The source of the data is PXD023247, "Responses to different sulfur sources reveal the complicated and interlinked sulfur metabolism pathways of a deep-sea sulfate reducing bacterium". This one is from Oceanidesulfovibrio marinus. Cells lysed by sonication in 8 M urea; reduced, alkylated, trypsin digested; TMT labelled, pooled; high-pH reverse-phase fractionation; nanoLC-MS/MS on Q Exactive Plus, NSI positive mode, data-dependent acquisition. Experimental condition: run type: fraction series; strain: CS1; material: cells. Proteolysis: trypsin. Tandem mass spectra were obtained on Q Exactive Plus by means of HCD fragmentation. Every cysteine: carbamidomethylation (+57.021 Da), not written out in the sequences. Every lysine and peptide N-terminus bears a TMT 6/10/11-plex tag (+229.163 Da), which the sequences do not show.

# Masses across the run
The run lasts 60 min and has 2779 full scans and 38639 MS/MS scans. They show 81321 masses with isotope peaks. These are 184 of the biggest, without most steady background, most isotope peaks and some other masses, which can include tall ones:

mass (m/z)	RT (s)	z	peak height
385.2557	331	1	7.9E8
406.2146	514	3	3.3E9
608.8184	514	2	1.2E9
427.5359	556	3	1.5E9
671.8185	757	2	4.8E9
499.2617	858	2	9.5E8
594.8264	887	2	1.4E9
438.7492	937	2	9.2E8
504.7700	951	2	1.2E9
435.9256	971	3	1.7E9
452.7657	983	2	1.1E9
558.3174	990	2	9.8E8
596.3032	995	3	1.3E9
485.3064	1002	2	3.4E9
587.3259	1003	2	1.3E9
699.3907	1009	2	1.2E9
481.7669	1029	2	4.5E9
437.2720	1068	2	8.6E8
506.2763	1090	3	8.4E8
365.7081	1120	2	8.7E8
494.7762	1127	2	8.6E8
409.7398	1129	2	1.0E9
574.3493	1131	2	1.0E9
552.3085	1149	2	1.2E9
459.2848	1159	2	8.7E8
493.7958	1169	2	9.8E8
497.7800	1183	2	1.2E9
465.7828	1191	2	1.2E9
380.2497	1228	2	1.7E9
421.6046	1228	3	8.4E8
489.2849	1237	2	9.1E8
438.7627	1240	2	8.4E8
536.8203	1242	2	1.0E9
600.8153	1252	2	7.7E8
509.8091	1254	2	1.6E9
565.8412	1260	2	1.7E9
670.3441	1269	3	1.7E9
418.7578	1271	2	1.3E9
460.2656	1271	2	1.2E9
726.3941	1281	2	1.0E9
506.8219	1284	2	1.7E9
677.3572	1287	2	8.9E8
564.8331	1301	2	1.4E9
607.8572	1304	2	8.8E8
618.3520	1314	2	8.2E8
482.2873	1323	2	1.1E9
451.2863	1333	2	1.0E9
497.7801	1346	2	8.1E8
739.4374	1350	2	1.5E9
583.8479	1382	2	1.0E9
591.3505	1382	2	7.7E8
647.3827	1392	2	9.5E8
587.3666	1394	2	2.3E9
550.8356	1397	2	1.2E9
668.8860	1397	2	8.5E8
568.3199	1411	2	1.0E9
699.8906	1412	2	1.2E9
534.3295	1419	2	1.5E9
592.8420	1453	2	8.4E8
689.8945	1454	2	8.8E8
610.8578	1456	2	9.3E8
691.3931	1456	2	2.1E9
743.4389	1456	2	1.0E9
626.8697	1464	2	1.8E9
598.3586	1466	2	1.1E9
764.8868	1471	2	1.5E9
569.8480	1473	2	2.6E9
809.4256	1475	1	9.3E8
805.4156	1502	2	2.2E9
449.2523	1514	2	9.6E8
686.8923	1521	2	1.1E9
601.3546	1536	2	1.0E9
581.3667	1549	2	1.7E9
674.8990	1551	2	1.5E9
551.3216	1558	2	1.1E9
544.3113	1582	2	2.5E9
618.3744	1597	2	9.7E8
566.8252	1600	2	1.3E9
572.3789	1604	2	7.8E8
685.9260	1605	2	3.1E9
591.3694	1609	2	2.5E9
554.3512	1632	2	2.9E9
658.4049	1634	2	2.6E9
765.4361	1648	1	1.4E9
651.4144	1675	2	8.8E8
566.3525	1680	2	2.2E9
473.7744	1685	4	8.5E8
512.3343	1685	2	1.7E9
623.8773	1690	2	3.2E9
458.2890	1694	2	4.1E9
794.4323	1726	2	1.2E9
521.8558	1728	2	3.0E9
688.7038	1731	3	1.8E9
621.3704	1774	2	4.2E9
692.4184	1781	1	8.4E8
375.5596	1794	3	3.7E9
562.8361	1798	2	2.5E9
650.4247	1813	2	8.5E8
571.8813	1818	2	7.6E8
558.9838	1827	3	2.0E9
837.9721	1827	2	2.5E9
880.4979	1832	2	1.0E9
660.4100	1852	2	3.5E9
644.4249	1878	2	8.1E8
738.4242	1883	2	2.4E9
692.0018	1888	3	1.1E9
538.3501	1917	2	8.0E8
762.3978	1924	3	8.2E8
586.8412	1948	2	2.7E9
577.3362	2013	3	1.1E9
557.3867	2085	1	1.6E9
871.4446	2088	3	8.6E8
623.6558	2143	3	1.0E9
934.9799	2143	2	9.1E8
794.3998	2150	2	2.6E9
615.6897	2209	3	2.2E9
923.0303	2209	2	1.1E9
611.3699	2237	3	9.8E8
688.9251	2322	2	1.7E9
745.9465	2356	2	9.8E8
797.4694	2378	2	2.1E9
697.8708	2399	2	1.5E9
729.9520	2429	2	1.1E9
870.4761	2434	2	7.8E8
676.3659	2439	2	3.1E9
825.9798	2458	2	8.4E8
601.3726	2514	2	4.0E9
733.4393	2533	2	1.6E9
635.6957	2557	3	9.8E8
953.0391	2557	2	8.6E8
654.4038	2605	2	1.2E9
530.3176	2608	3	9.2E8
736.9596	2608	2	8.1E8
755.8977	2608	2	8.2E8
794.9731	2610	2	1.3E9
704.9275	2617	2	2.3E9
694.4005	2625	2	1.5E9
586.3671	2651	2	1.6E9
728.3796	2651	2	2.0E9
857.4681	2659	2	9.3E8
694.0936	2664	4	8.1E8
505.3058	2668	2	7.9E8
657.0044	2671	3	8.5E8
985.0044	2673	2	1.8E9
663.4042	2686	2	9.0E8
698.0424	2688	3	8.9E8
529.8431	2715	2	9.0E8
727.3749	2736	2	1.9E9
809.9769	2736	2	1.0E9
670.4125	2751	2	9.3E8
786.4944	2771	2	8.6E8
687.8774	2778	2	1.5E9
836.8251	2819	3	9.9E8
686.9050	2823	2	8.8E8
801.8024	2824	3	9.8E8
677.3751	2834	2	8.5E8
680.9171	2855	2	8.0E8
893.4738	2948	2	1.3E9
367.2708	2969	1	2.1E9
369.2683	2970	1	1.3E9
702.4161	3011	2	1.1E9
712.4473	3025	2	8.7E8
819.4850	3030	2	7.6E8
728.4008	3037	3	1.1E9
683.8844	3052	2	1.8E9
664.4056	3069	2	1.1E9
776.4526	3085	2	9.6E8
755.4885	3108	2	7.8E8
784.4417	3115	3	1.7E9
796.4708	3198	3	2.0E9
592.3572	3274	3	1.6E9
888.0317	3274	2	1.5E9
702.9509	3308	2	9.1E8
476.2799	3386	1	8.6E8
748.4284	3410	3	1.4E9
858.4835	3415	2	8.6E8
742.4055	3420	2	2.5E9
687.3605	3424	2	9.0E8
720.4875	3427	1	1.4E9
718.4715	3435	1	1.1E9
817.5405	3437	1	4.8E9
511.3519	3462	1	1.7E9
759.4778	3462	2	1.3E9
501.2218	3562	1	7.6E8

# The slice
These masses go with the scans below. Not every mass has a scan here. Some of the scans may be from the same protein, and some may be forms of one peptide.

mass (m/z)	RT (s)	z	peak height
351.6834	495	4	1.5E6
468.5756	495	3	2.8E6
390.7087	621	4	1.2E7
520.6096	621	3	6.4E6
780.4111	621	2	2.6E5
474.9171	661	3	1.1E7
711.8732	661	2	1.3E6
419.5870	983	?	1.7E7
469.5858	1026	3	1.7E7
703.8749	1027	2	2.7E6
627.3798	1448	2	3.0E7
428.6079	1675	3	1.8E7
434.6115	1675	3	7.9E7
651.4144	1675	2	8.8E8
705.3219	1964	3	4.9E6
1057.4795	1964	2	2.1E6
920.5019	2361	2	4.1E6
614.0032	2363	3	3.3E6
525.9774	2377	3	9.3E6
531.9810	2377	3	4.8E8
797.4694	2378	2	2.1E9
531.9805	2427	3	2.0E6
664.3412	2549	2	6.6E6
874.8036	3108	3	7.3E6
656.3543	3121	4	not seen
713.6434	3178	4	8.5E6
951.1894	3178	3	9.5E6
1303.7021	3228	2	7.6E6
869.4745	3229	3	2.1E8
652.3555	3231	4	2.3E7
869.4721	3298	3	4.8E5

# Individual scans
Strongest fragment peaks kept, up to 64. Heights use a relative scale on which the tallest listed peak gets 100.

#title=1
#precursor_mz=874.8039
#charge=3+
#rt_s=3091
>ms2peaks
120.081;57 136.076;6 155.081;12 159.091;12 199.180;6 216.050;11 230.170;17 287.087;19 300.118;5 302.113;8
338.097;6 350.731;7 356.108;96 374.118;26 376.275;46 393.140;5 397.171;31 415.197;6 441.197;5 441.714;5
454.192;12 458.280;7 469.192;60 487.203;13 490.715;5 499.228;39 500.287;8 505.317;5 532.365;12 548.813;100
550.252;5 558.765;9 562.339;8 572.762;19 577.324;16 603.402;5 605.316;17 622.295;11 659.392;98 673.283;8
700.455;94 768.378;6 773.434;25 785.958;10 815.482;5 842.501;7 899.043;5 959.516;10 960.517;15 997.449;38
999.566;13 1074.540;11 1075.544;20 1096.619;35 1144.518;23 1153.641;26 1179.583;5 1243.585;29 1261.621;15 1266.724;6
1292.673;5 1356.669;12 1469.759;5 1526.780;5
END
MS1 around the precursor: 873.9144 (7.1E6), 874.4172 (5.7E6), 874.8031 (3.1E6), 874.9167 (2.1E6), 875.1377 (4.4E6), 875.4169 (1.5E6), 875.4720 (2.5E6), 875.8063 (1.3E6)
Assigned peaks: 120.081 [imm(F)], 136.076 [imm(Y)], 155.081 [internal GP], 230.170 [intact tag], 300.118 [internal PSD], 350.731 [y(5)^2], 376.275 [y(1)], 393.140 [internal YND], 397.171 [internal PPSD], 458.280 [b(2)], 500.287 [y(8)^2], 532.365 [y(3)], 548.813 [y(9)^2], 577.324 [y(10)^2], 603.402 [y(4)], 605.316 [b(3)], 700.455 [y(5)], 768.378 [b(4)], 815.482 [y(6)], 997.449 [b(6)], 999.566 [y(8)], 1074.540 [y(18)-NH3^2], 1096.619 [y(9)], 1144.518 [b(7)], 1153.641 [y(10)], 1179.583 [b(8)-CH4SO], 1243.585 [b(8)], 1266.724 [y(11)], 1292.673 [b(9)-CH4SO], 1356.669 [b(9)], 1469.759 [b(10)], 1526.780 [b(11)]
Candidate: EVM[+15.9949]YNDFVIIGPPSDPAGVK - secure, 99%
Source protein: Tungsten ABC transporter substrate-binding protein (DQK91_04890, A0A6P1ZKL6)

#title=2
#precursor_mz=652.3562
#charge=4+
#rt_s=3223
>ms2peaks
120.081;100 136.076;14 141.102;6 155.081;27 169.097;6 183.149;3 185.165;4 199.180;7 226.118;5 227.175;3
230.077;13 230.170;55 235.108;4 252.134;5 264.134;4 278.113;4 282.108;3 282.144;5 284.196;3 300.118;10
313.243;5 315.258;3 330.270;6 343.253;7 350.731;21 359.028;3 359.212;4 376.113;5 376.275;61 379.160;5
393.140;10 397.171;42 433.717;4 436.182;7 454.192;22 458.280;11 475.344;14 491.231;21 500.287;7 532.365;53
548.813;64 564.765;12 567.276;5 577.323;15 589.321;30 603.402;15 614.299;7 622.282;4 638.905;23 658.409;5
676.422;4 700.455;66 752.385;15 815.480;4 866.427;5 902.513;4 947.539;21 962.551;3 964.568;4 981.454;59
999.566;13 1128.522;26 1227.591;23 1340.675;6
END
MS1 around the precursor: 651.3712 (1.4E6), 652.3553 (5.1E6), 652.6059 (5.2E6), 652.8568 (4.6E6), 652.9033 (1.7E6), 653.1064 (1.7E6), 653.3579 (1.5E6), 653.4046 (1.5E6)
Relative to scan 1, this peptide measures about 15.99 Da lighter. Shared peaks include scan 1's y(4), y(5), y(5)^2, y(6), y(8), y(8)^2, y(9)^2 and y(10)^2. Shifted by that mass: that scan's b(3) to 589.321, b(4) to 752.385, b(6) to 981.454, b(7) to 1128.522, b(8) to 1227.591.
Assigned peaks: 120.081 [imm(F)], 136.076 [imm(Y)], 141.102 [internal PA-CO], 155.081 [internal GP], 169.097 [internal PA], 199.180 [internal II-CO], 226.118 [internal PAG], 227.175 [internal II], 230.077 [internal ND], 230.170 [intact tag], 252.134 [internal GPP], 264.134 [internal PPS-H2O], 278.113 [internal YN], 282.108 [internal PSD-H2O], 282.144 [internal PPS], 284.196 [internal IIG], 300.118 [internal PSD], 350.731 [y(5)^2], 359.212 [b(1)], 376.275 [y(1)], 393.140 [internal YND], 397.171 [internal PPSD], 458.280 [b(2)], 475.344 [y(2)], 500.287 [y(8)^2], 532.365 [y(3)], 548.813 [y(9)^2], 577.323 [y(10)^2], 589.321 [b(3)], 603.402 [y(4)], 700.455 [y(5)], 752.385 [b(4)], 815.480 [y(6)], 866.427 [b(5)], 902.513 [y(7)], 981.454 [b(6)], 999.566 [y(8)], 1128.522 [b(7)], 1227.591 [b(8)], 1340.675 [b(9)]
Candidate: EVMYNDFVIIGPPSDPAGVK - secure, 99%
Source protein: Tungsten ABC transporter substrate-binding protein (DQK91_04890, A0A6P1ZKL6)

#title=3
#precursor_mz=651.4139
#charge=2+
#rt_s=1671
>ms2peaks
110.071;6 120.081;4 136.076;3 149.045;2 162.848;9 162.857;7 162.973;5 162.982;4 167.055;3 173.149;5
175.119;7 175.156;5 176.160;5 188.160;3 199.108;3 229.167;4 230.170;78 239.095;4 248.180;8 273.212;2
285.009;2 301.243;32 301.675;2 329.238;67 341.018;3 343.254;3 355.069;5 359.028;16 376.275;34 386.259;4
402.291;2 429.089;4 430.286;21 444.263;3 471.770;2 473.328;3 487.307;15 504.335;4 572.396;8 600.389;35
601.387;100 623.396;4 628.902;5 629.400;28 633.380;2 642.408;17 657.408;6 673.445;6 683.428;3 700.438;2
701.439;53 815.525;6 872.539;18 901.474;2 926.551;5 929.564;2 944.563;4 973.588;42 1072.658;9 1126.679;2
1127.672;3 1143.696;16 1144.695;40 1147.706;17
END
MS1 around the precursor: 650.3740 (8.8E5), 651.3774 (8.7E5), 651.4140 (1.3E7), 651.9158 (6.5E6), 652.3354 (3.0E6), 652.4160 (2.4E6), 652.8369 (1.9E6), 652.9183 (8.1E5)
Assigned peaks: 199.108 [internal TP], 230.170 [intact tag], 301.243 [a(1)], 329.238 [b(1)], 376.275 [y(1)], 402.291 [a(2)], 430.286 [b(2)], 487.307 [b(3)], 504.335 [y(2)], 572.396 [a(4)], 600.389 [b(4)], 601.387 [y(3)], 642.408 [p-H2O^2], 673.445 [a(5)], 683.428 [b(5)-H2O], 701.439 [b(5)], 815.525 [y(5)], 872.539 [y(6)], 926.551 [b(7)], 973.588 [y(7)]
Candidate: VTGLTPQK - secure, 99%
Source protein: Flavin reductase family protein (DQK91_03870, A0A6P1ZL31)

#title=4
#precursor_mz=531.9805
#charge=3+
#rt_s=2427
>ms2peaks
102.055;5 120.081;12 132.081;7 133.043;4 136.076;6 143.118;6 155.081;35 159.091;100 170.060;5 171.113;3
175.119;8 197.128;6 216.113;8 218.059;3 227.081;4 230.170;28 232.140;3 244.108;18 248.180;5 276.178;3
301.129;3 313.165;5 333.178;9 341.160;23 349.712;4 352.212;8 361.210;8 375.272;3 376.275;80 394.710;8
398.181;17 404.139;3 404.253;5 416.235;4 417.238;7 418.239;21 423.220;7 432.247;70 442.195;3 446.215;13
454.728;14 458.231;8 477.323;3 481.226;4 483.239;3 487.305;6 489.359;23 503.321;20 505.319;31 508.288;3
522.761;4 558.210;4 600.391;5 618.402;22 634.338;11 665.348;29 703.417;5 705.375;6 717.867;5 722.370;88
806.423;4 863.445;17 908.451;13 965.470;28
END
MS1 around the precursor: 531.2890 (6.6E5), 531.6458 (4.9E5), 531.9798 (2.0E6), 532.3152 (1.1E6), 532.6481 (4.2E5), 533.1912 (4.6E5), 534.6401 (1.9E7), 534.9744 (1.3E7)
Assigned peaks: 102.055 [imm(E)], 120.081 [imm(F)], 230.170 [intact tag], 376.275 [y(1)], 489.359 [y(2)], 600.391 [y(3)-H2O], 618.402 [y(3)], 634.338 [b(3)], 705.375 [b(4)], 806.423 [b(5)], 863.445 [b(6)]
Candidate: FQEATGIELK - secure, 99%
Source protein: Tungsten ABC transporter substrate-binding protein (DQK91_04890, A0A6P1ZKL6)

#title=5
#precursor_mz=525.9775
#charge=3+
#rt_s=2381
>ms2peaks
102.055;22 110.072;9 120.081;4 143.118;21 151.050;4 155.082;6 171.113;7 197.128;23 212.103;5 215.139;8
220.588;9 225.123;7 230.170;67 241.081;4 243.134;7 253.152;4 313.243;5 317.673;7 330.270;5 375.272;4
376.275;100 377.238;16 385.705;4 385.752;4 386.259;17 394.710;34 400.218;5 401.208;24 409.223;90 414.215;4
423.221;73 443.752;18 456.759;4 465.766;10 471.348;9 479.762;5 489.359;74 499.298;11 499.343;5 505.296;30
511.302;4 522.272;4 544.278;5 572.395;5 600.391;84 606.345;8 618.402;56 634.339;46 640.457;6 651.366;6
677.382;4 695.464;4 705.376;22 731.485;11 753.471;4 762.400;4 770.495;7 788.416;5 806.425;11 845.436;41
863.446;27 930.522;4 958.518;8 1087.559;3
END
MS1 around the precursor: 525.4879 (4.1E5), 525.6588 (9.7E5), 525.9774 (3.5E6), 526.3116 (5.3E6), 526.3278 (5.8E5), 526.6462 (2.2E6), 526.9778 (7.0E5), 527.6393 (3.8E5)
Assigned peaks: 102.055 [imm(E)], 120.081 [imm(F)], 143.118 [internal GI-CO], 155.082 [internal AT[-18.0106]], 171.113 [internal GI], 212.103 [internal AT[-18.0106]G], 215.139 [internal IE-CO], 225.123 [internal IE-H2O], 230.170 [intact tag], 243.134 [internal IE], 376.275 [y(1)], 377.238 [b(1)], 385.752 [y(5)-H2O^2], 471.348 [y(2)-H2O], 489.359 [y(2)], 505.296 [b(2)], 600.391 [y(3)-H2O], 606.345 [a(3)], 618.402 [y(3)], 634.339 [b(3)], 677.382 [a(4)], 705.376 [b(4)], 731.485 [y(4)], 770.495 [y(5)-H2O], 788.416 [b(5)], 845.436 [b(6)], 930.522 [a(7)], 958.518 [b(7)], 1087.559 [b(8)]
Candidate: FQEAT[-18.0106]GIELK - uncertain, 45%
Source protein: Tungsten ABC transporter substrate-binding protein (DQK91_04890, A0A6P1ZKL6), if the peptide is right

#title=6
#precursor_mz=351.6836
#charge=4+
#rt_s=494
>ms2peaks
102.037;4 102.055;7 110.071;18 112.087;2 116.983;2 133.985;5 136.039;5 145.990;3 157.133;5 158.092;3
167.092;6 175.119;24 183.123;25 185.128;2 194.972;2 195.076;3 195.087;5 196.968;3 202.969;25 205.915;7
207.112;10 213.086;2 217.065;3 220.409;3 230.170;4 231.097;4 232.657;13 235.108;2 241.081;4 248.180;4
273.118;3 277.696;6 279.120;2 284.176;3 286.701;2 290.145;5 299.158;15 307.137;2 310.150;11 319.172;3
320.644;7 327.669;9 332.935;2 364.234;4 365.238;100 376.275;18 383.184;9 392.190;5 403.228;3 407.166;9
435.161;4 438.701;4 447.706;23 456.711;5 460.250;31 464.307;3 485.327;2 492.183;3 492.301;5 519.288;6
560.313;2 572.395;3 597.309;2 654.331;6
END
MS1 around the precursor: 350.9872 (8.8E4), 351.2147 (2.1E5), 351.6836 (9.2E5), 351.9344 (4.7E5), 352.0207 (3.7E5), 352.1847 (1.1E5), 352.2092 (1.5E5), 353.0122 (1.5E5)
Assigned peaks: 102.055 [imm(E)], 110.071 [imm(H)], 112.087 [imm(R-NH3)], 158.092 [y(1)-NH3], 167.092 [internal GH-CO], 175.119 [y(1)], 195.087 [internal GH], 230.170 [intact tag], 273.118 [y(2)-NH3], 290.145 [y(2)], 299.158 [y(5)^2], 327.669 [y(6)^2], 365.238 [a(1)], 383.184 [y(7)-H2O^2], 392.190 [y(7)^2], 403.228 [y(3)], 447.706 [y(8)-H2O^2], 456.711 [y(8)^2], 460.250 [y(4)], 464.307 [a(2)], 492.301 [b(2)], 597.309 [y(5)], 654.331 [y(6)]
Candidate: YVEEGHGIDR - secure, 99%
Source protein: Tungsten ABC transporter substrate-binding protein (DQK91_04890, A0A6P1ZKL6)

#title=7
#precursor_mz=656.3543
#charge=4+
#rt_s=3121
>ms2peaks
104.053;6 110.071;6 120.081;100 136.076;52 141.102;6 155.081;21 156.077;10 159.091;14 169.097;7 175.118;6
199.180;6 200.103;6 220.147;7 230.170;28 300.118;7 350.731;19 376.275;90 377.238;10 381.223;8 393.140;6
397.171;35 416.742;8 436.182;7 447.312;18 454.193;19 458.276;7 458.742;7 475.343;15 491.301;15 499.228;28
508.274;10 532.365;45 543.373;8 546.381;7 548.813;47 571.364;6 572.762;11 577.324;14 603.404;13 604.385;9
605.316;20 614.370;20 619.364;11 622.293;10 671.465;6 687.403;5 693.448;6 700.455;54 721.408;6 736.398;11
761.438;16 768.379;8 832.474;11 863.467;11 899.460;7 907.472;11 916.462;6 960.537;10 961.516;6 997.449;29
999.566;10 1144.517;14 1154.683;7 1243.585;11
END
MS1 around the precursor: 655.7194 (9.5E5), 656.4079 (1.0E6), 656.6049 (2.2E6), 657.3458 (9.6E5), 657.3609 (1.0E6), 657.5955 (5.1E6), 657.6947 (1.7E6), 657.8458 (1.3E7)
The same neutral mass as scan 1, in a different charge state. Recurring here: scan 1's y(1), y(3), y(4), y(5), y(5)^2, y(8), y(9)^2 and y(10)^2.
Assigned peaks: 104.053 [imm(M)], 120.081 [imm(F)], 136.076 [imm(Y)], 141.102 [internal PA-CO], 155.081 [internal GP], 169.097 [internal PA], 230.170 [intact tag], 300.118 [internal PSD], 350.731 [y(5)^2], 376.275 [y(1)], 393.140 [internal YND], 397.171 [internal PPSD], 458.276 [b(2)], 475.343 [y(2)], 532.365 [y(3)], 548.813 [y(9)^2], 577.324 [y(10)^2], 603.404 [y(4)], 605.316 [b(3)], 700.455 [y(5)], 768.379 [b(4)], 997.449 [b(6)], 999.566 [y(8)], 1144.517 [b(7)], 1243.585 [b(8)]
Candidate: EVM[+15.9949]YNDFVIIGPPSDPAGVK - secure, 99%
Source protein: Tungsten ABC transporter substrate-binding protein (DQK91_04890, A0A6P1ZKL6)

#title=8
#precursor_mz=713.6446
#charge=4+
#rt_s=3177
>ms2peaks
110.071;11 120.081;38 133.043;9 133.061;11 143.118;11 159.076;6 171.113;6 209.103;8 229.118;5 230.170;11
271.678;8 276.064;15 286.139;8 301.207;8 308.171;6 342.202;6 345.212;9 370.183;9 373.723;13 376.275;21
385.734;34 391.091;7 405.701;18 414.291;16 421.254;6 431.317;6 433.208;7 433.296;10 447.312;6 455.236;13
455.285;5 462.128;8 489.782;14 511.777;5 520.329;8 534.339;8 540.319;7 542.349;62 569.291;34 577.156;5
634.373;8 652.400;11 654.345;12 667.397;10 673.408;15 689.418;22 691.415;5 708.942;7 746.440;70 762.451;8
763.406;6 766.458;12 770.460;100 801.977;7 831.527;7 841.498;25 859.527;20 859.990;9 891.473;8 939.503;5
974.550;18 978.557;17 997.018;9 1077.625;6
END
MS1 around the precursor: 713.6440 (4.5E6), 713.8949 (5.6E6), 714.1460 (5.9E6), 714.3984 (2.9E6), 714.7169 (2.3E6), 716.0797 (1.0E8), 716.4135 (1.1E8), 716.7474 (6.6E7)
Assigned peaks: 110.071 [imm(H)], 120.081 [imm(F)], 133.043 [imm(C(cam))], 143.118 [internal GI-CO], 171.113 [internal GI], 209.103 [internal HA], 229.118 [internal ID], 230.170 [intact tag], 276.064 [internal DC], 286.139 [internal GID], 301.207 [b(1)], 308.171 [internal VHA], 342.202 [internal DIL], 376.275 [y(1)], 385.734 [y(5)^2], 391.091 [internal DCN[+0.9840]], 414.291 [b(2)], 421.254 [y(6)^2], 433.208 [internal FGID], 455.285 [internal DILL], 462.128 [internal DCN[+0.9840]A], 489.782 [y(7)^2], 542.349 [b(3)], 652.400 [y(10)^2], 673.408 [y(4)], 689.418 [b(4)], 708.942 [y(11)^2], 746.440 [b(5)], 766.458 [y(12)^2], 770.460 [y(5)], 801.977 [y(13)^2], 831.527 [a(6)], 841.498 [y(6)], 859.527 [b(6)], 939.503 [y(15)^2], 974.550 [b(7)], 978.557 [y(7)], 997.018 [y(16)^2], 1077.625 [y(8)]
Candidate: ALQFGIDCN[+0.9840]ADILLVHAPPAEK - favoured, 80%; else ALQFGIDCNADILLVHAPPAEK selected as M+1 - outside chance, 10%
Source protein: Tungsten ABC transporter substrate-binding protein (DQK91_04890, A0A6P1ZKL6)

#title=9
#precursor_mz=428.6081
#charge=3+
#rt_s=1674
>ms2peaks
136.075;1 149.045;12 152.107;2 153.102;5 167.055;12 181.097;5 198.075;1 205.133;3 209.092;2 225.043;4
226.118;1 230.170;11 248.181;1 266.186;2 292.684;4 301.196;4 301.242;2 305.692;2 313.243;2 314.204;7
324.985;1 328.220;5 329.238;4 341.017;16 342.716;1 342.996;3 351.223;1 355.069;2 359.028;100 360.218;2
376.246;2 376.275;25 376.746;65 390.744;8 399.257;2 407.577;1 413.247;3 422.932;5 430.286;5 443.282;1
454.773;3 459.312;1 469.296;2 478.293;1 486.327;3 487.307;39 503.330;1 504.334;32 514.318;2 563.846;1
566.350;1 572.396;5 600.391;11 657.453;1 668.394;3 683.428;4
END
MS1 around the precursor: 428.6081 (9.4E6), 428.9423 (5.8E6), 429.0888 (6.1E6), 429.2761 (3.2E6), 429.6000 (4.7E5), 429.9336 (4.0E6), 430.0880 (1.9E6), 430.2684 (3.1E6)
Relative to scan 3, the neutral mass is about 18.01 Da lighter. Shared peaks include scan 3's b(1), b(2), b(3), b(4), y(1) and y(2). Shifted by that mass: scan 3's b(5) to 683.428.
Assigned peaks: 230.170 [intact tag], 292.684 [y(3)-NH3^2], 301.196 [y(3)^2], 301.242 [a(1)], 329.238 [b(1)], 342.716 [y(4)^2], 376.275 [y(1)], 390.744 [y(5)-NH3^2], 399.257 [y(5)^2], 422.932 [p-NH3^3], 430.286 [b(2)], 459.312 [a(3)], 469.296 [b(3)-H2O], 478.293 [y(7)^2], 486.327 [y(2)-H2O], 487.307 [b(3)], 504.334 [y(2)], 572.396 [a(4)], 600.391 [b(4)], 683.428 [b(5)]
Candidate: VTGLT[-18.0106]PQK - probable, 85%
Source protein: Flavin reductase family protein (DQK91_03870, A0A6P1ZL31)

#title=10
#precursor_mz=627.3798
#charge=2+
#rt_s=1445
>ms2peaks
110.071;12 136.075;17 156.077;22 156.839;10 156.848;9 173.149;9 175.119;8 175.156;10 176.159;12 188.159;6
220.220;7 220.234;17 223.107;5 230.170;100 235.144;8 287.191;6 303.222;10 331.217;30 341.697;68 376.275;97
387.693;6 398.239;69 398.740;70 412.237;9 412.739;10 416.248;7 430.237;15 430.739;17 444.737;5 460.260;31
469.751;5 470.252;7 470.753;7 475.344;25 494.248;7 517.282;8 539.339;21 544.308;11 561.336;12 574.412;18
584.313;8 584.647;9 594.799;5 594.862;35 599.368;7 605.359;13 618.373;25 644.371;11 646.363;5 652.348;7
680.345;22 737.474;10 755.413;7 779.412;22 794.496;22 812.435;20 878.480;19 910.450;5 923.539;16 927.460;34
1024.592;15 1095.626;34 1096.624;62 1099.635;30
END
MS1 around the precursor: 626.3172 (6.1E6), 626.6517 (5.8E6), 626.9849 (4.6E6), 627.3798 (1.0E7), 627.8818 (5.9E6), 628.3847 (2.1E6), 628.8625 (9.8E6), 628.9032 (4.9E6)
Assigned peaks: 136.075 [imm(Y)], 230.170 [intact tag], 303.222 [a(1)], 331.217 [b(1)], 376.275 [y(1)], 460.260 [b(2)], 475.344 [y(2)], 517.282 [b(3)], 574.412 [y(3)], 618.373 [p-H2O^2], 652.348 [a(4)], 680.345 [b(4)], 737.474 [y(4)], 779.412 [b(5)], 794.496 [y(5)], 878.480 [b(6)], 923.539 [y(6)]
Candidate: TEGYVVK - secure, 99%
Source protein: Mechanosensitive ion channel (E8L03_12145, A0ABX6NHK5)

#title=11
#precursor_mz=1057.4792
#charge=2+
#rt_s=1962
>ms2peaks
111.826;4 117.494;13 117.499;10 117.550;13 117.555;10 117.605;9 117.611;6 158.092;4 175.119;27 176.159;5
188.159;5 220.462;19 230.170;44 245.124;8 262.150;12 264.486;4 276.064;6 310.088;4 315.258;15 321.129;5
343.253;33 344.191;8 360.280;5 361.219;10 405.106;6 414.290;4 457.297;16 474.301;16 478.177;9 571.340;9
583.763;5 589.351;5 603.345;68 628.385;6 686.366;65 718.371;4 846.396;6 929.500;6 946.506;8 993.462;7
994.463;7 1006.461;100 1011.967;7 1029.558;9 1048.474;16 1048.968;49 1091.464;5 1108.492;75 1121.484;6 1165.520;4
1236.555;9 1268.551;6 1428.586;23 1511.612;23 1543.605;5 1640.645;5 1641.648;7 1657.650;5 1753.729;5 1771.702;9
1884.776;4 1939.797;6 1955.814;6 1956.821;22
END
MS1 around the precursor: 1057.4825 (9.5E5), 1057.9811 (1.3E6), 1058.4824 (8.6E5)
Assigned peaks: 158.092 [y(1)-NH3], 175.119 [y(1)], 230.170 [intact tag], 245.124 [y(2)-NH3], 262.150 [y(2)], 276.064 [internal DC], 315.258 [a(1)], 343.253 [b(1)], 344.191 [y(3)-NH3], 361.219 [y(3)], 405.106 [internal CDE], 457.297 [b(2)], 474.301 [y(4)], 571.340 [b(3)], 603.345 [y(5)], 686.366 [b(4)], 718.371 [y(6)], 846.396 [b(5)], 993.462 [b(6)], 994.463 [b(6) M+1], 1006.461 [y(9)], 1048.474 [p-H2O^2], 1048.968 [p-NH3^2], 1091.464 [b(7)-NH3], 1108.492 [b(7)], 1121.484 [y(10)], 1165.520 [b(8)], 1236.555 [b(9)], 1268.551 [y(11)], 1428.586 [y(12)], 1511.612 [b(11)], 1543.605 [y(13)], 1640.645 [b(12)], 1641.648 [b(12) M+1], 1657.650 [y(14)], 1753.729 [b(13)], 1771.702 [y(15)]
Candidate: LNNDCFDGACDEIVSR - secure, 99%
Source protein: DUF5667 domain-containing protein (E8L03_20170, A0ABX6NK98)

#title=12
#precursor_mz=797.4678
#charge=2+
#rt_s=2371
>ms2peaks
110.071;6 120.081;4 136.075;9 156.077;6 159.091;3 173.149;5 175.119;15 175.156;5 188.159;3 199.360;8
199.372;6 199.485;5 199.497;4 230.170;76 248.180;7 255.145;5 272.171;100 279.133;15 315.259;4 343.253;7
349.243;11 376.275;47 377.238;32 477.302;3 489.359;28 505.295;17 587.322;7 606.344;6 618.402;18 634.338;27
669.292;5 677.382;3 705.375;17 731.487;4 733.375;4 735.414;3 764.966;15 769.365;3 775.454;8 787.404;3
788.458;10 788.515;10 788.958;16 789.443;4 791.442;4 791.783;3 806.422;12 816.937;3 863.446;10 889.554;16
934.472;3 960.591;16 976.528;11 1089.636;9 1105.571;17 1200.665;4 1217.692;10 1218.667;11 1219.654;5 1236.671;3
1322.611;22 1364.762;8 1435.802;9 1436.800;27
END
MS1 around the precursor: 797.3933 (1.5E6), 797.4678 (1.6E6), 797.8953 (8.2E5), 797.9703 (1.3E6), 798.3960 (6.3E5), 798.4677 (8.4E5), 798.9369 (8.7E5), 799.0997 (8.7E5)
Same neutral mass as scan 4, at another charge. Recurring here: that scan's b(3), b(4), b(5), b(6), y(1), y(2) and y(3).
Assigned peaks: 120.081 [imm(F)], 230.170 [intact tag], 349.243 [a(1)], 376.275 [y(1)], 377.238 [b(1)], 477.302 [a(2)], 489.359 [y(2)], 505.295 [b(2)], 606.344 [a(3)], 618.402 [y(3)], 634.338 [b(3)], 677.382 [a(4)], 705.375 [b(4)], 731.487 [y(4)], 788.458 [p-H2O^2], 788.958 [p-NH3^2], 806.422 [b(5)], 863.446 [b(6)], 889.554 [y(6)], 960.591 [y(7)], 976.528 [b(7)], 1089.636 [y(8)], 1105.571 [b(8)], 1217.692 [y(9)]
Candidate: FQEATGIELK - secure, 99%
Source protein: Tungsten ABC transporter substrate-binding protein (DQK91_04890, A0A6P1ZKL6)

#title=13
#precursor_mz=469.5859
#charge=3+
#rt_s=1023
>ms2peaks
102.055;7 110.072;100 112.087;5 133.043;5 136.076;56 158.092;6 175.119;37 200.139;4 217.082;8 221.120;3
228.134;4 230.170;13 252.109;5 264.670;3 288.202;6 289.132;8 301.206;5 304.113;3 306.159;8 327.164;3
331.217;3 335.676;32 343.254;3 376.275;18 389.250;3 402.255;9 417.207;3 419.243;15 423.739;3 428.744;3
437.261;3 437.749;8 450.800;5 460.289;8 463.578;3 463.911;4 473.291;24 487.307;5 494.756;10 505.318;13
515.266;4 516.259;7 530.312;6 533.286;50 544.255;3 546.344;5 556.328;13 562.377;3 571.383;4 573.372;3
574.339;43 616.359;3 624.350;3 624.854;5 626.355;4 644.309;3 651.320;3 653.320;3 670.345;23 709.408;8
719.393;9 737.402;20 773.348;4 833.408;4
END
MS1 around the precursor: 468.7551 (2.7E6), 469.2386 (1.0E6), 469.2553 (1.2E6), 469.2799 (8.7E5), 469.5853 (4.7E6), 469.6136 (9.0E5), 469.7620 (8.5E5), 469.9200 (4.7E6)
Assigned peaks: 110.072 [imm(H)], 112.087 [imm(R-NH3)], 136.076 [imm(Y)], 158.092 [y(1)-NH3], 175.119 [y(1)], 200.139 [internal NI-CO], 228.134 [internal NI], 230.170 [intact tag], 252.109 [internal HN], 289.132 [y(2)-NH3], 301.206 [b(1)], 306.159 [y(2)], 327.164 [y(5)-NH3^2], 335.676 [y(5)^2], 402.255 [b(2)], 417.207 [y(6)^2], 419.243 [y(3)], 463.578 [p-H2O^3], 463.911 [p-NH3^3], 473.291 [b(3)], 494.756 [b(7)^2], 516.259 [y(4)-NH3], 533.286 [y(4)], 546.344 [a(4)], 556.328 [b(4)-H2O], 574.339 [b(4)], 653.320 [y(5)-NH3], 670.345 [y(5)], 709.408 [a(5)], 719.393 [b(5)-H2O], 737.402 [b(5)], 833.408 [y(6)]
Candidate: ATATYHNIMR - secure, 99%
Source protein: Flavin reductase family protein (DQK91_03870, A0A6P1ZL31)

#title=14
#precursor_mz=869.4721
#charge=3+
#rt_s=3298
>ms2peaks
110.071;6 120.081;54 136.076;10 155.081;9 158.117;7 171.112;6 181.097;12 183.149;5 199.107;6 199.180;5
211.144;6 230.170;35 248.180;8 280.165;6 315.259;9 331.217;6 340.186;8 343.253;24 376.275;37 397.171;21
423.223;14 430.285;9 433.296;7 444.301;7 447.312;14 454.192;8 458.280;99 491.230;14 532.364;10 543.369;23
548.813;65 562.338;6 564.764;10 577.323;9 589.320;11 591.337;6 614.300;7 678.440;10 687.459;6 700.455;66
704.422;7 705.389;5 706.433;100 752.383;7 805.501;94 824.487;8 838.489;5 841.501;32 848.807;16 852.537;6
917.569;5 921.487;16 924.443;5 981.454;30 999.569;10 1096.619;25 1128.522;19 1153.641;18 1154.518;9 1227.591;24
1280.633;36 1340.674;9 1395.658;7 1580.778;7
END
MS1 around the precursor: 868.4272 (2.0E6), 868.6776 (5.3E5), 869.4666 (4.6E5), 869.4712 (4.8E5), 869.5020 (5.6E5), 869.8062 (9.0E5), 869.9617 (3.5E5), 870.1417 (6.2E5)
The same neutral mass as scan 2, in a different charge state. Shared peaks include scan 2's b(8), b(9), y(1), y(3), y(5), y(8), y(9)^2 and y(10)^2.
Assigned peaks: 120.081 [imm(F)], 136.076 [imm(Y)], 155.081 [internal GP], 171.112 [internal IG], 230.170 [intact tag], 331.217 [a(1)], 376.275 [y(1)], 397.171 [internal PPSD], 430.285 [a(2)], 458.280 [b(2)], 532.364 [y(3)], 548.813 [y(9)^2], 577.323 [y(10)^2], 589.320 [b(3)], 700.455 [y(5)], 752.383 [b(4)], 981.454 [b(6)], 999.569 [y(8)], 1096.619 [y(9)], 1128.522 [b(7)], 1153.641 [y(10)], 1227.591 [b(8)], 1340.674 [b(9)]
Candidate: EVMYNDFVIIGPPSDPAGVK - secure, 99%
Source protein: Tungsten ABC transporter substrate-binding protein (DQK91_04890, A0A6P1ZKL6)

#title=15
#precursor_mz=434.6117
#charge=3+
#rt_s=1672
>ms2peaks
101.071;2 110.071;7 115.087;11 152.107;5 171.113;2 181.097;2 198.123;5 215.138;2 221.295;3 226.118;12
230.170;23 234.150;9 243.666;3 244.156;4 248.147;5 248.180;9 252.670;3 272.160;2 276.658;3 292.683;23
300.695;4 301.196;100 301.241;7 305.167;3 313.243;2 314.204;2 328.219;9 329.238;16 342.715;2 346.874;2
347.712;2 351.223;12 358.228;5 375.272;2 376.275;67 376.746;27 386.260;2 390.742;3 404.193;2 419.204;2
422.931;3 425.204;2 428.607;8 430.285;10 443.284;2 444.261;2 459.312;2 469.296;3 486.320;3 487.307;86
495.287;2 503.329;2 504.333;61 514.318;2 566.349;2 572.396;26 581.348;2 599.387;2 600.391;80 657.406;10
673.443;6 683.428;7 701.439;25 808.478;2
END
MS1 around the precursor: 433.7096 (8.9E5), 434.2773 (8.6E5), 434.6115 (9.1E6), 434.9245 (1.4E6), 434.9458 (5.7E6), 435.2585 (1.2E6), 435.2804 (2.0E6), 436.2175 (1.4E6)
Same neutral mass as scan 3, in a different charge state and at about the same time. Shared peaks include that scan's b(1), b(2), b(3), b(4), b(5), y(1) and y(2).
Assigned peaks: 101.071 [imm(Q)], 171.113 [internal GL], 198.123 [internal PQ-CO], 215.138 [internal LT], 226.118 [internal PQ], 230.170 [intact tag], 244.156 [y(2)-NH3^2], 252.670 [y(2)^2], 272.160 [internal TGL], 292.683 [y(3)-NH3^2], 301.196 [y(3)^2], 301.241 [a(1)], 329.238 [b(1)], 342.715 [y(4)-H2O^2], 376.275 [y(1)], 428.607 [p-H2O^3], 430.285 [b(2)], 459.312 [a(3)], 469.296 [b(3)-H2O], 486.320 [y(2)-H2O], 487.307 [b(3)], 504.333 [y(2)], 572.396 [a(4)], 600.391 [b(4)], 673.443 [a(5)], 683.428 [b(5)-H2O], 701.439 [b(5)]
Candidate: VTGLTPQK - secure, 99%
Source protein: Flavin reductase family protein (DQK91_03870, A0A6P1ZL31)

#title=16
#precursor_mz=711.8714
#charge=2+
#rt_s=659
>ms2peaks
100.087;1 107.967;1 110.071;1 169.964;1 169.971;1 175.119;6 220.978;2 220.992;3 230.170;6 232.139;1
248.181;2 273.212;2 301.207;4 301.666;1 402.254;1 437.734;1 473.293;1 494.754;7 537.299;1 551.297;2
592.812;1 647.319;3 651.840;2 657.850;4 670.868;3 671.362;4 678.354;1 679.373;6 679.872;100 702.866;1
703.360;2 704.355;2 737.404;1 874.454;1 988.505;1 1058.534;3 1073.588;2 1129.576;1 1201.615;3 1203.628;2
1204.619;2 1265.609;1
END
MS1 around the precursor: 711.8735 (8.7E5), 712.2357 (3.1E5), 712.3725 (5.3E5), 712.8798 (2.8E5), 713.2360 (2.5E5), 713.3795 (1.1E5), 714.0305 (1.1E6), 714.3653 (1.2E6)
Against scan 13, this peptide measures about 15.99 Da heavier. Recurring here: scan 13's b(1), b(2), b(3), b(5), b(7)^2 and y(1).
Assigned peaks: 110.071 [imm(H)], 175.119 [y(1)], 230.170 [intact tag], 273.212 [a(1)], 301.207 [b(1)], 402.254 [b(2)], 437.734 [b(6)^2], 473.293 [b(3)], 494.754 [b(7)^2], 551.297 [b(8)^2], 679.872 [p-CH4SO^2], 702.866 [p-H2O^2], 703.360 [p-NH3^2], 737.404 [b(5)], 874.454 [b(6)], 988.505 [b(7)], 1058.534 [y(9)-CH4SO]
Candidate: ATATYHNIM[+15.9949]R - secure, 99%
Source protein: Flavin reductase family protein (DQK91_03870, A0A6P1ZL31)

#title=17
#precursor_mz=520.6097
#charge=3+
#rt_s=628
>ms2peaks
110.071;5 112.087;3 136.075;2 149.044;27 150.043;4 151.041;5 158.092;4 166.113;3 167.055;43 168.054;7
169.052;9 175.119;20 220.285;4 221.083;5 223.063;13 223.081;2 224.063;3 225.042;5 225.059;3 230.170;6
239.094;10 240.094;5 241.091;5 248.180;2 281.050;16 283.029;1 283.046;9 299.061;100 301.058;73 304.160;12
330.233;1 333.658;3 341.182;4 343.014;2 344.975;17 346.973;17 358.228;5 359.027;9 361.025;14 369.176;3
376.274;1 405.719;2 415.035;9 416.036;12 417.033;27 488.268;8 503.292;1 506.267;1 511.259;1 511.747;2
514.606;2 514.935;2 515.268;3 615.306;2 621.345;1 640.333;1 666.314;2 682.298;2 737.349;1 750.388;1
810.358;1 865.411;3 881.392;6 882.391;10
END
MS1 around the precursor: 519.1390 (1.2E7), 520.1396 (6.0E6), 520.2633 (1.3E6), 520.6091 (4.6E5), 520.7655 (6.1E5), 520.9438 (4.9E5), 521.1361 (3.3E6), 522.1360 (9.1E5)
Assigned peaks: 110.071 [imm(H)], 112.087 [imm(R-NH3)], 136.075 [imm(Y)], 158.092 [y(1)-NH3], 166.113 [y(2)^2], 175.119 [y(1)], 230.170 [intact tag], 405.719 [y(7)^2], 514.606 [p-H2O^3], 514.935 [p-NH3^3], 515.268 [p-NH3^3 M+1], 615.306 [b(9)^2], 621.345 [b(3)], 750.388 [b(4)]
Candidate: YVEEGHGIDRR - probable, 90%
Source protein: Tungsten ABC transporter substrate-binding protein (DQK91_04890, A0A6P1ZKL6)

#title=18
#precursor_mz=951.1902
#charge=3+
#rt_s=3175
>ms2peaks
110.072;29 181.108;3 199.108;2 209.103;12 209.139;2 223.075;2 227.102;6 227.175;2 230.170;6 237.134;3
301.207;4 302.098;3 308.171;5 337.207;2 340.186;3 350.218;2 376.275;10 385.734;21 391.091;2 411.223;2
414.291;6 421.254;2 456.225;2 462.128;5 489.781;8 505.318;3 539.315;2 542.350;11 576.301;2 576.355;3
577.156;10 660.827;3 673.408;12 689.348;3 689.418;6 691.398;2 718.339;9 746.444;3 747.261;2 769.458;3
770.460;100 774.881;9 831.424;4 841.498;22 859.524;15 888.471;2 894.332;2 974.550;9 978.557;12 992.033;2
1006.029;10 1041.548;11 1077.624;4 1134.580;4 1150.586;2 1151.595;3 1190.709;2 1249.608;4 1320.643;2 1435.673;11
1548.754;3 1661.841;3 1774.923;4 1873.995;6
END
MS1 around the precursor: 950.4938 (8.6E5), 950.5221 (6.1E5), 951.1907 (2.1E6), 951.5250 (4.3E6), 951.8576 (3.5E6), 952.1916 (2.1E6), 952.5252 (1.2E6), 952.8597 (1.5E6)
Assigned peaks: 110.072 [imm(H)], 181.108 [internal HA-CO], 209.103 [internal HA], 209.139 [internal VH-CO], 227.175 [internal IL], 230.170 [intact tag], 237.134 [internal VH], 301.207 [b(1)], 302.098 [internal N[+0.9840]AD], 308.171 [internal VHA], 337.207 [y(4)^2], 350.218 [internal LVH], 376.275 [y(1)], 385.734 [y(5)^2], 391.091 [internal DCN[+0.9840]], 414.291 [b(2)], 421.254 [y(6)^2], 462.128 [internal DCN[+0.9840]A], 489.781 [y(7)^2], 505.318 [y(2)], 539.315 [y(8)^2], 542.350 [b(3)], 576.355 [y(3)], 673.408 [y(4)], 689.418 [b(4)], 746.444 [b(5)], 770.460 [y(5)], 841.498 [y(6)], 859.524 [b(6)], 974.550 [b(7)], 978.557 [y(7)], 1006.029 [b(16)^2], 1041.548 [b(17)^2], 1077.624 [y(8)], 1134.580 [b(8)], 1190.709 [y(9)], 1249.608 [b(9)], 1320.643 [b(10)], 1435.673 [b(11)], 1548.754 [b(12)], 1661.841 [b(13)], 1774.923 [b(14)], 1873.995 [b(15)]
Candidate: ALQFGIDCN[+0.9840]ADILLVHAPPAEK - secure, 99%
Source protein: Tungsten ABC transporter substrate-binding protein (DQK91_04890, A0A6P1ZKL6)

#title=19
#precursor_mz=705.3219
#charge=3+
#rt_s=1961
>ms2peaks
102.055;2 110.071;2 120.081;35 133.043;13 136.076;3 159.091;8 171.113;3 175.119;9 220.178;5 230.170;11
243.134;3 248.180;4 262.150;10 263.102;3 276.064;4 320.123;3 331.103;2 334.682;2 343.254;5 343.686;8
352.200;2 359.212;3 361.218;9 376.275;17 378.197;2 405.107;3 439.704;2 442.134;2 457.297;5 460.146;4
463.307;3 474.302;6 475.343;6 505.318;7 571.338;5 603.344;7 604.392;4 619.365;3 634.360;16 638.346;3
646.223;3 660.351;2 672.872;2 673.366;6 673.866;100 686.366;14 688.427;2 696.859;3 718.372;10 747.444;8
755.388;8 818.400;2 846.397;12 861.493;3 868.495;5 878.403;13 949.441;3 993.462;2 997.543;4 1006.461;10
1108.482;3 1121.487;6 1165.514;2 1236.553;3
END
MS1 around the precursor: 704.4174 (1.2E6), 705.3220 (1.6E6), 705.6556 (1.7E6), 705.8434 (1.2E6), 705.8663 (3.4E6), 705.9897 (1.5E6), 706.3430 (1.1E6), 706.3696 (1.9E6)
Same neutral mass as scan 11, in a different charge state and at about the same time. The peaks in common include scan 11's y(1), y(2), y(3), y(4), y(5), y(6), y(9) and y(10).
Assigned peaks: 102.055 [imm(E)], 120.081 [imm(F)], 133.043 [imm(C(cam))], 175.119 [y(1)], 230.170 [intact tag], 262.150 [y(2)], 320.123 [internal FDG], 343.254 [b(1)], 361.218 [y(3)], 405.107 [internal CDE], 439.704 [y(7)^2], 457.297 [b(2)], 474.302 [y(4)], 571.338 [b(3)], 603.344 [y(5)], 686.366 [b(4)], 718.372 [y(6)], 818.400 [a(5)], 846.397 [b(5)], 878.403 [y(7)], 949.441 [y(8)], 993.462 [b(6)], 1006.461 [y(9)], 1108.482 [b(7)], 1121.487 [y(10)], 1165.514 [b(8)], 1236.553 [b(9)]
Candidate: LNNDCFDGACDEIVSR - secure, 99%
Source protein: DUF5667 domain-containing protein (E8L03_20170, A0ABX6NK98)

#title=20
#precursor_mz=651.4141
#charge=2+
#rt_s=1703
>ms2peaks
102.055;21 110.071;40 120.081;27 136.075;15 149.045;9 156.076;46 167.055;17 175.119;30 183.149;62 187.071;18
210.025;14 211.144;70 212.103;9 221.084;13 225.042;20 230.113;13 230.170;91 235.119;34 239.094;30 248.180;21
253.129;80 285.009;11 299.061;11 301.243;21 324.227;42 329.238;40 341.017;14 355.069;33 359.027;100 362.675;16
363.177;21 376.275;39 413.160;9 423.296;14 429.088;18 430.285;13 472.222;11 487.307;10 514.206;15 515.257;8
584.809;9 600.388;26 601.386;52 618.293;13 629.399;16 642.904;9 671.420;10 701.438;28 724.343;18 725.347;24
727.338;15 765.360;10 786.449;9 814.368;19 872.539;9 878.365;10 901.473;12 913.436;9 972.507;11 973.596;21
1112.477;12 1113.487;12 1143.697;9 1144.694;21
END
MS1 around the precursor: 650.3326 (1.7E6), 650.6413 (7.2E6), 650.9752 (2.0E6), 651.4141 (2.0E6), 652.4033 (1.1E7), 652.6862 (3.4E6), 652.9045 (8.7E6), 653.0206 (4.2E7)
Same neutral mass as scan 15, at another charge. Recurring here: scan 15's b(1), b(2), b(3), b(4), b(5) and y(1).
Assigned peaks: 230.170 [intact tag], 301.243 [a(1)], 329.238 [b(1)], 376.275 [y(1)], 430.285 [b(2)], 487.307 [b(3)], 600.388 [b(4)], 601.386 [y(3)], 642.904 [p-NH3^2], 701.438 [b(5)], 872.539 [y(6)]
Candidate: VTGLTPQK - secure, 98%
Source protein: Flavin reductase family protein (DQK91_03870, A0A6P1ZL31)

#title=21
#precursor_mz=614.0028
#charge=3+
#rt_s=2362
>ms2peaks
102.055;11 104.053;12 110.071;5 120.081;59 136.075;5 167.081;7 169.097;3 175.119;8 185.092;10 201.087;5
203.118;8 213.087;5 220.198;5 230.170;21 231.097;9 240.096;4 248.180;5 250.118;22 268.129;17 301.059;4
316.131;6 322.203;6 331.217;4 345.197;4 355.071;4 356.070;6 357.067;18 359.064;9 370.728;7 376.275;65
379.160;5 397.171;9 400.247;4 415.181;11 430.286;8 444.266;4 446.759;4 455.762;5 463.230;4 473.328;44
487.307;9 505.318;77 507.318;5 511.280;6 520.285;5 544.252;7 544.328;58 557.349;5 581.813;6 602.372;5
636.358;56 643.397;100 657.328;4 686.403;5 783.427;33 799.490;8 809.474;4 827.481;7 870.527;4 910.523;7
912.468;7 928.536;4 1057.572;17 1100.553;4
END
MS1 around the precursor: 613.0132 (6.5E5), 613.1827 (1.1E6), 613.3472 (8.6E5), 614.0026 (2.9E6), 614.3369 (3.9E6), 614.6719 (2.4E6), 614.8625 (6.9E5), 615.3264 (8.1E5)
Assigned peaks: 102.055 [imm(E)], 104.053 [imm(M)], 120.081 [imm(F)], 167.081 [internal PS-H2O], 185.092 [internal PS], 213.087 [internal TE-H2O], 230.170 [intact tag], 231.097 [internal TE], 331.217 [b(1)], 376.275 [y(1)], 415.181 [internal PSTE], 430.286 [b(2)], 487.307 [y(2)-H2O], 505.318 [y(2)], 544.328 [b(3)], 636.358 [y(3)], 643.397 [b(4)], 783.427 [y(4)], 799.490 [a(6)], 809.474 [b(6)-H2O], 827.481 [b(6)], 910.523 [b(7)-H2O], 912.468 [y(5)], 928.536 [b(7)], 1057.572 [b(8)], 1100.553 [y(7)]
Candidate: TVNVPSTEFMEK - secure, 99%
Source protein: Flavin reductase family protein (DQK91_03870, A0A6P1ZL31)

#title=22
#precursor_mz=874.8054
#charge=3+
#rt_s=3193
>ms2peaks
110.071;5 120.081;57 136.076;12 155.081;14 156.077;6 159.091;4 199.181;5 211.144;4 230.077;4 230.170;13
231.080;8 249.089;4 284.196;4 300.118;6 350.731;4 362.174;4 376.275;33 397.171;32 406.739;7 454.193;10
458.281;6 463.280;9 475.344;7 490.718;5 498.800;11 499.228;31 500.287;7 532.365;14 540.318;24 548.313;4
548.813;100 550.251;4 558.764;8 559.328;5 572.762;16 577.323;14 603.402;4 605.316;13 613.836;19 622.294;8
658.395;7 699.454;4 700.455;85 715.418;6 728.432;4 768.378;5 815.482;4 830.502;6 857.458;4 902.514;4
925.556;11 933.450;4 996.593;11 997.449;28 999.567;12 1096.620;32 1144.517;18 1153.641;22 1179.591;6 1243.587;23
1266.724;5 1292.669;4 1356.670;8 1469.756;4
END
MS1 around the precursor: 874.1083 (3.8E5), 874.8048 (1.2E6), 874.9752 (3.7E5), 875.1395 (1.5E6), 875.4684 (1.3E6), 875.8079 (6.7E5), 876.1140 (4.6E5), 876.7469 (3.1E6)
Same precursor as scan 1, but 2 min later. The peaks in common include scan 1's y(6), y(8), y(8)^2, y(9), y(9)^2, y(10), y(10)^2 and y(11).
Assigned peaks: 120.081 [imm(F)], 136.076 [imm(Y)], 155.081 [internal GP], 230.077 [internal ND], 230.170 [intact tag], 284.196 [internal IIG], 300.118 [internal PSD], 350.731 [y(5)^2], 362.174 [internal DFV], 376.275 [y(1)], 397.171 [internal PPSD], 458.281 [b(2)], 475.344 [y(2)], 500.287 [y(8)^2], 532.365 [y(3)], 548.813 [y(9)^2], 577.323 [y(10)^2], 603.402 [y(4)], 605.316 [b(3)], 700.455 [y(5)], 768.378 [b(4)], 815.482 [y(6)], 902.514 [y(7)], 933.450 [b(6)-CH4SO], 997.449 [b(6)], 999.567 [y(8)], 1096.620 [y(9)], 1144.517 [b(7)], 1153.641 [y(10)], 1179.591 [b(8)-CH4SO], 1243.587 [b(8)], 1266.724 [y(11)], 1292.669 [b(9)-CH4SO], 1356.670 [b(9)], 1469.756 [b(10)]
Candidate: EVM[+15.9949]YNDFVIIGPPSDPAGVK - secure, 99%
Source protein: Tungsten ABC transporter substrate-binding protein (DQK91_04890, A0A6P1ZKL6)

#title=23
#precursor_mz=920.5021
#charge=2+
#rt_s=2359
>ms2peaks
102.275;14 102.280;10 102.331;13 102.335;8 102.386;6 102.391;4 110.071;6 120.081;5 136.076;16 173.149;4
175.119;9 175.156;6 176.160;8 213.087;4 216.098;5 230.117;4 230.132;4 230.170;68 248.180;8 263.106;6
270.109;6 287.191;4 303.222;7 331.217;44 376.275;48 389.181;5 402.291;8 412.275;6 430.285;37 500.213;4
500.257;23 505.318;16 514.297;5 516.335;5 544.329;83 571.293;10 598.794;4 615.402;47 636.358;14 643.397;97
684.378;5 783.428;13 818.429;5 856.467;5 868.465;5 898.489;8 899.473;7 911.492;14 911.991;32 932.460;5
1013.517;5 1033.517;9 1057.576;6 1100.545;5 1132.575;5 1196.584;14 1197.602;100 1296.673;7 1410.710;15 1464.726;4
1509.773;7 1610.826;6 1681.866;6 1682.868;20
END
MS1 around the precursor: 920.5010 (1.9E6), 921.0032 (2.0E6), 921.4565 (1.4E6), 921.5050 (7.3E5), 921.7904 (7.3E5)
The same neutral mass as scan 21, at another charge and at about the same time. The peaks in common include that scan's b(3), b(4), b(8), y(1), y(2), y(3), y(4) and y(7).
Assigned peaks: 120.081 [imm(F)], 230.170 [intact tag], 303.222 [a(1)], 331.217 [b(1)], 376.275 [y(1)], 402.291 [a(2)], 412.275 [b(2)-H2O], 430.285 [b(2)], 505.318 [y(2)], 516.335 [a(3)], 544.329 [b(3)], 615.402 [a(4)], 636.358 [y(3)], 643.397 [b(4)], 783.428 [y(4)], 911.492 [p-H2O^2], 911.991 [p-NH3^2], 1013.517 [y(6)], 1057.576 [b(8)], 1100.545 [y(7)], 1197.602 [y(8)], 1296.673 [y(9)], 1410.710 [y(10)], 1464.726 [b(11)], 1509.773 [y(11)]
Candidate: TVNVPSTEFMEK - secure, 99%
Source protein: Flavin reductase family protein (DQK91_03870, A0A6P1ZL31)

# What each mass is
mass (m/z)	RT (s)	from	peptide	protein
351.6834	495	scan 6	YVEEGHGIDR	Tungsten ABC transporter substrate-binding protein (A0A6P1ZKL6)
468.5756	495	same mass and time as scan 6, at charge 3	YVEEGHGIDR	Tungsten ABC transporter substrate-binding protein (A0A6P1ZKL6)
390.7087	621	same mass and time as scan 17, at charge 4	YVEEGHGIDRR	Tungsten ABC transporter substrate-binding protein (A0A6P1ZKL6)
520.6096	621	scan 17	YVEEGHGIDRR	Tungsten ABC transporter substrate-binding protein (A0A6P1ZKL6)
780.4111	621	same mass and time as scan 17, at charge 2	YVEEGHGIDRR	Tungsten ABC transporter substrate-binding protein (A0A6P1ZKL6)
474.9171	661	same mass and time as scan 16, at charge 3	ATATYHNIM[+15.9949]R	Flavin reductase family protein (A0A6P1ZL31)
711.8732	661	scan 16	ATATYHNIM[+15.9949]R	Flavin reductase family protein (A0A6P1ZL31)
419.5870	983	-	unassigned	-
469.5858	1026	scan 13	ATATYHNIMR	Flavin reductase family protein (A0A6P1ZL31)
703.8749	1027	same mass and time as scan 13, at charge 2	ATATYHNIMR	Flavin reductase family protein (A0A6P1ZL31)
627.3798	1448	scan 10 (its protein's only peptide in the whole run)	TEGYVVK	Mechanosensitive ion channel (A0ABX6NHK5) (rests on one peptide)
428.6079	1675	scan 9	VTGLT[-18.0106]PQK	Flavin reductase family protein (A0A6P1ZL31)
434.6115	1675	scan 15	VTGLTPQK	Flavin reductase family protein (A0A6P1ZL31)
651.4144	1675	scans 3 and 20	VTGLTPQK	Flavin reductase family protein (A0A6P1ZL31)
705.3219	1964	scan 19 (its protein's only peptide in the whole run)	LNNDCFDGACDEIVSR	DUF5667 domain-containing protein (A0ABX6NK98) (rests on one peptide)
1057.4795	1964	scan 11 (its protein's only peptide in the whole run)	LNNDCFDGACDEIVSR	DUF5667 domain-containing protein (A0ABX6NK98) (rests on one peptide)
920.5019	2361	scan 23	TVNVPSTEFMEK	Flavin reductase family protein (A0A6P1ZL31)
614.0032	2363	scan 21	TVNVPSTEFMEK	Flavin reductase family protein (A0A6P1ZL31)
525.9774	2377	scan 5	FQEAT[-18.0106]GIELK (only a guess)	Tungsten ABC transporter substrate-binding protein (A0A6P1ZKL6), if the peptide is right
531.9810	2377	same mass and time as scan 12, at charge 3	FQEATGIELK	Tungsten ABC transporter substrate-binding protein (A0A6P1ZKL6)
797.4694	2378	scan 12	FQEATGIELK	Tungsten ABC transporter substrate-binding protein (A0A6P1ZKL6)
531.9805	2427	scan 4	FQEATGIELK	Tungsten ABC transporter substrate-binding protein (A0A6P1ZKL6)
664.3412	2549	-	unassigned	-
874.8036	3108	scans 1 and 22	EVM[+15.9949]YNDFVIIGPPSDPAGVK	Tungsten ABC transporter substrate-binding protein (A0A6P1ZKL6)
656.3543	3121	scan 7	EVM[+15.9949]YNDFVIIGPPSDPAGVK	Tungsten ABC transporter substrate-binding protein (A0A6P1ZKL6)
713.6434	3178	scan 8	ALQFGIDCN[+0.9840]ADILLVHAPPAEK (uncertain)	Tungsten ABC transporter substrate-binding protein (A0A6P1ZKL6)
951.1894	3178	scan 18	ALQFGIDCN[+0.9840]ADILLVHAPPAEK	Tungsten ABC transporter substrate-binding protein (A0A6P1ZKL6)
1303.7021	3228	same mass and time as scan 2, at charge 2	EVMYNDFVIIGPPSDPAGVK	Tungsten ABC transporter substrate-binding protein (A0A6P1ZKL6)
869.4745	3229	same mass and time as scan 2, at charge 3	EVMYNDFVIIGPPSDPAGVK	Tungsten ABC transporter substrate-binding protein (A0A6P1ZKL6)
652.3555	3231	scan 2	EVMYNDFVIIGPPSDPAGVK	Tungsten ABC transporter substrate-binding protein (A0A6P1ZKL6)
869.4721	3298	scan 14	EVMYNDFVIIGPPSDPAGVK	Tungsten ABC transporter substrate-binding protein (A0A6P1ZKL6)

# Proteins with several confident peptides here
- Scans 1, 2, 4, 6, 7, 8, 12, 14, 17, 18 and 22: 5 peptides of Tungsten ABC transporter substrate-binding protein (DQK91_04890, A0A6P1ZKL6). These scans cover residues 49-58, 67-88 and 90-120 of its 274 residues. Scan 5 may belong here too.
- Scans 3, 9, 13, 15, 16, 20, 21 and 23: 3 peptides of Flavin reductase family protein (DQK91_03870, A0A6P1ZL31). These scans cover residues 52-61, 66-77 and 94-101 of its 191 residues.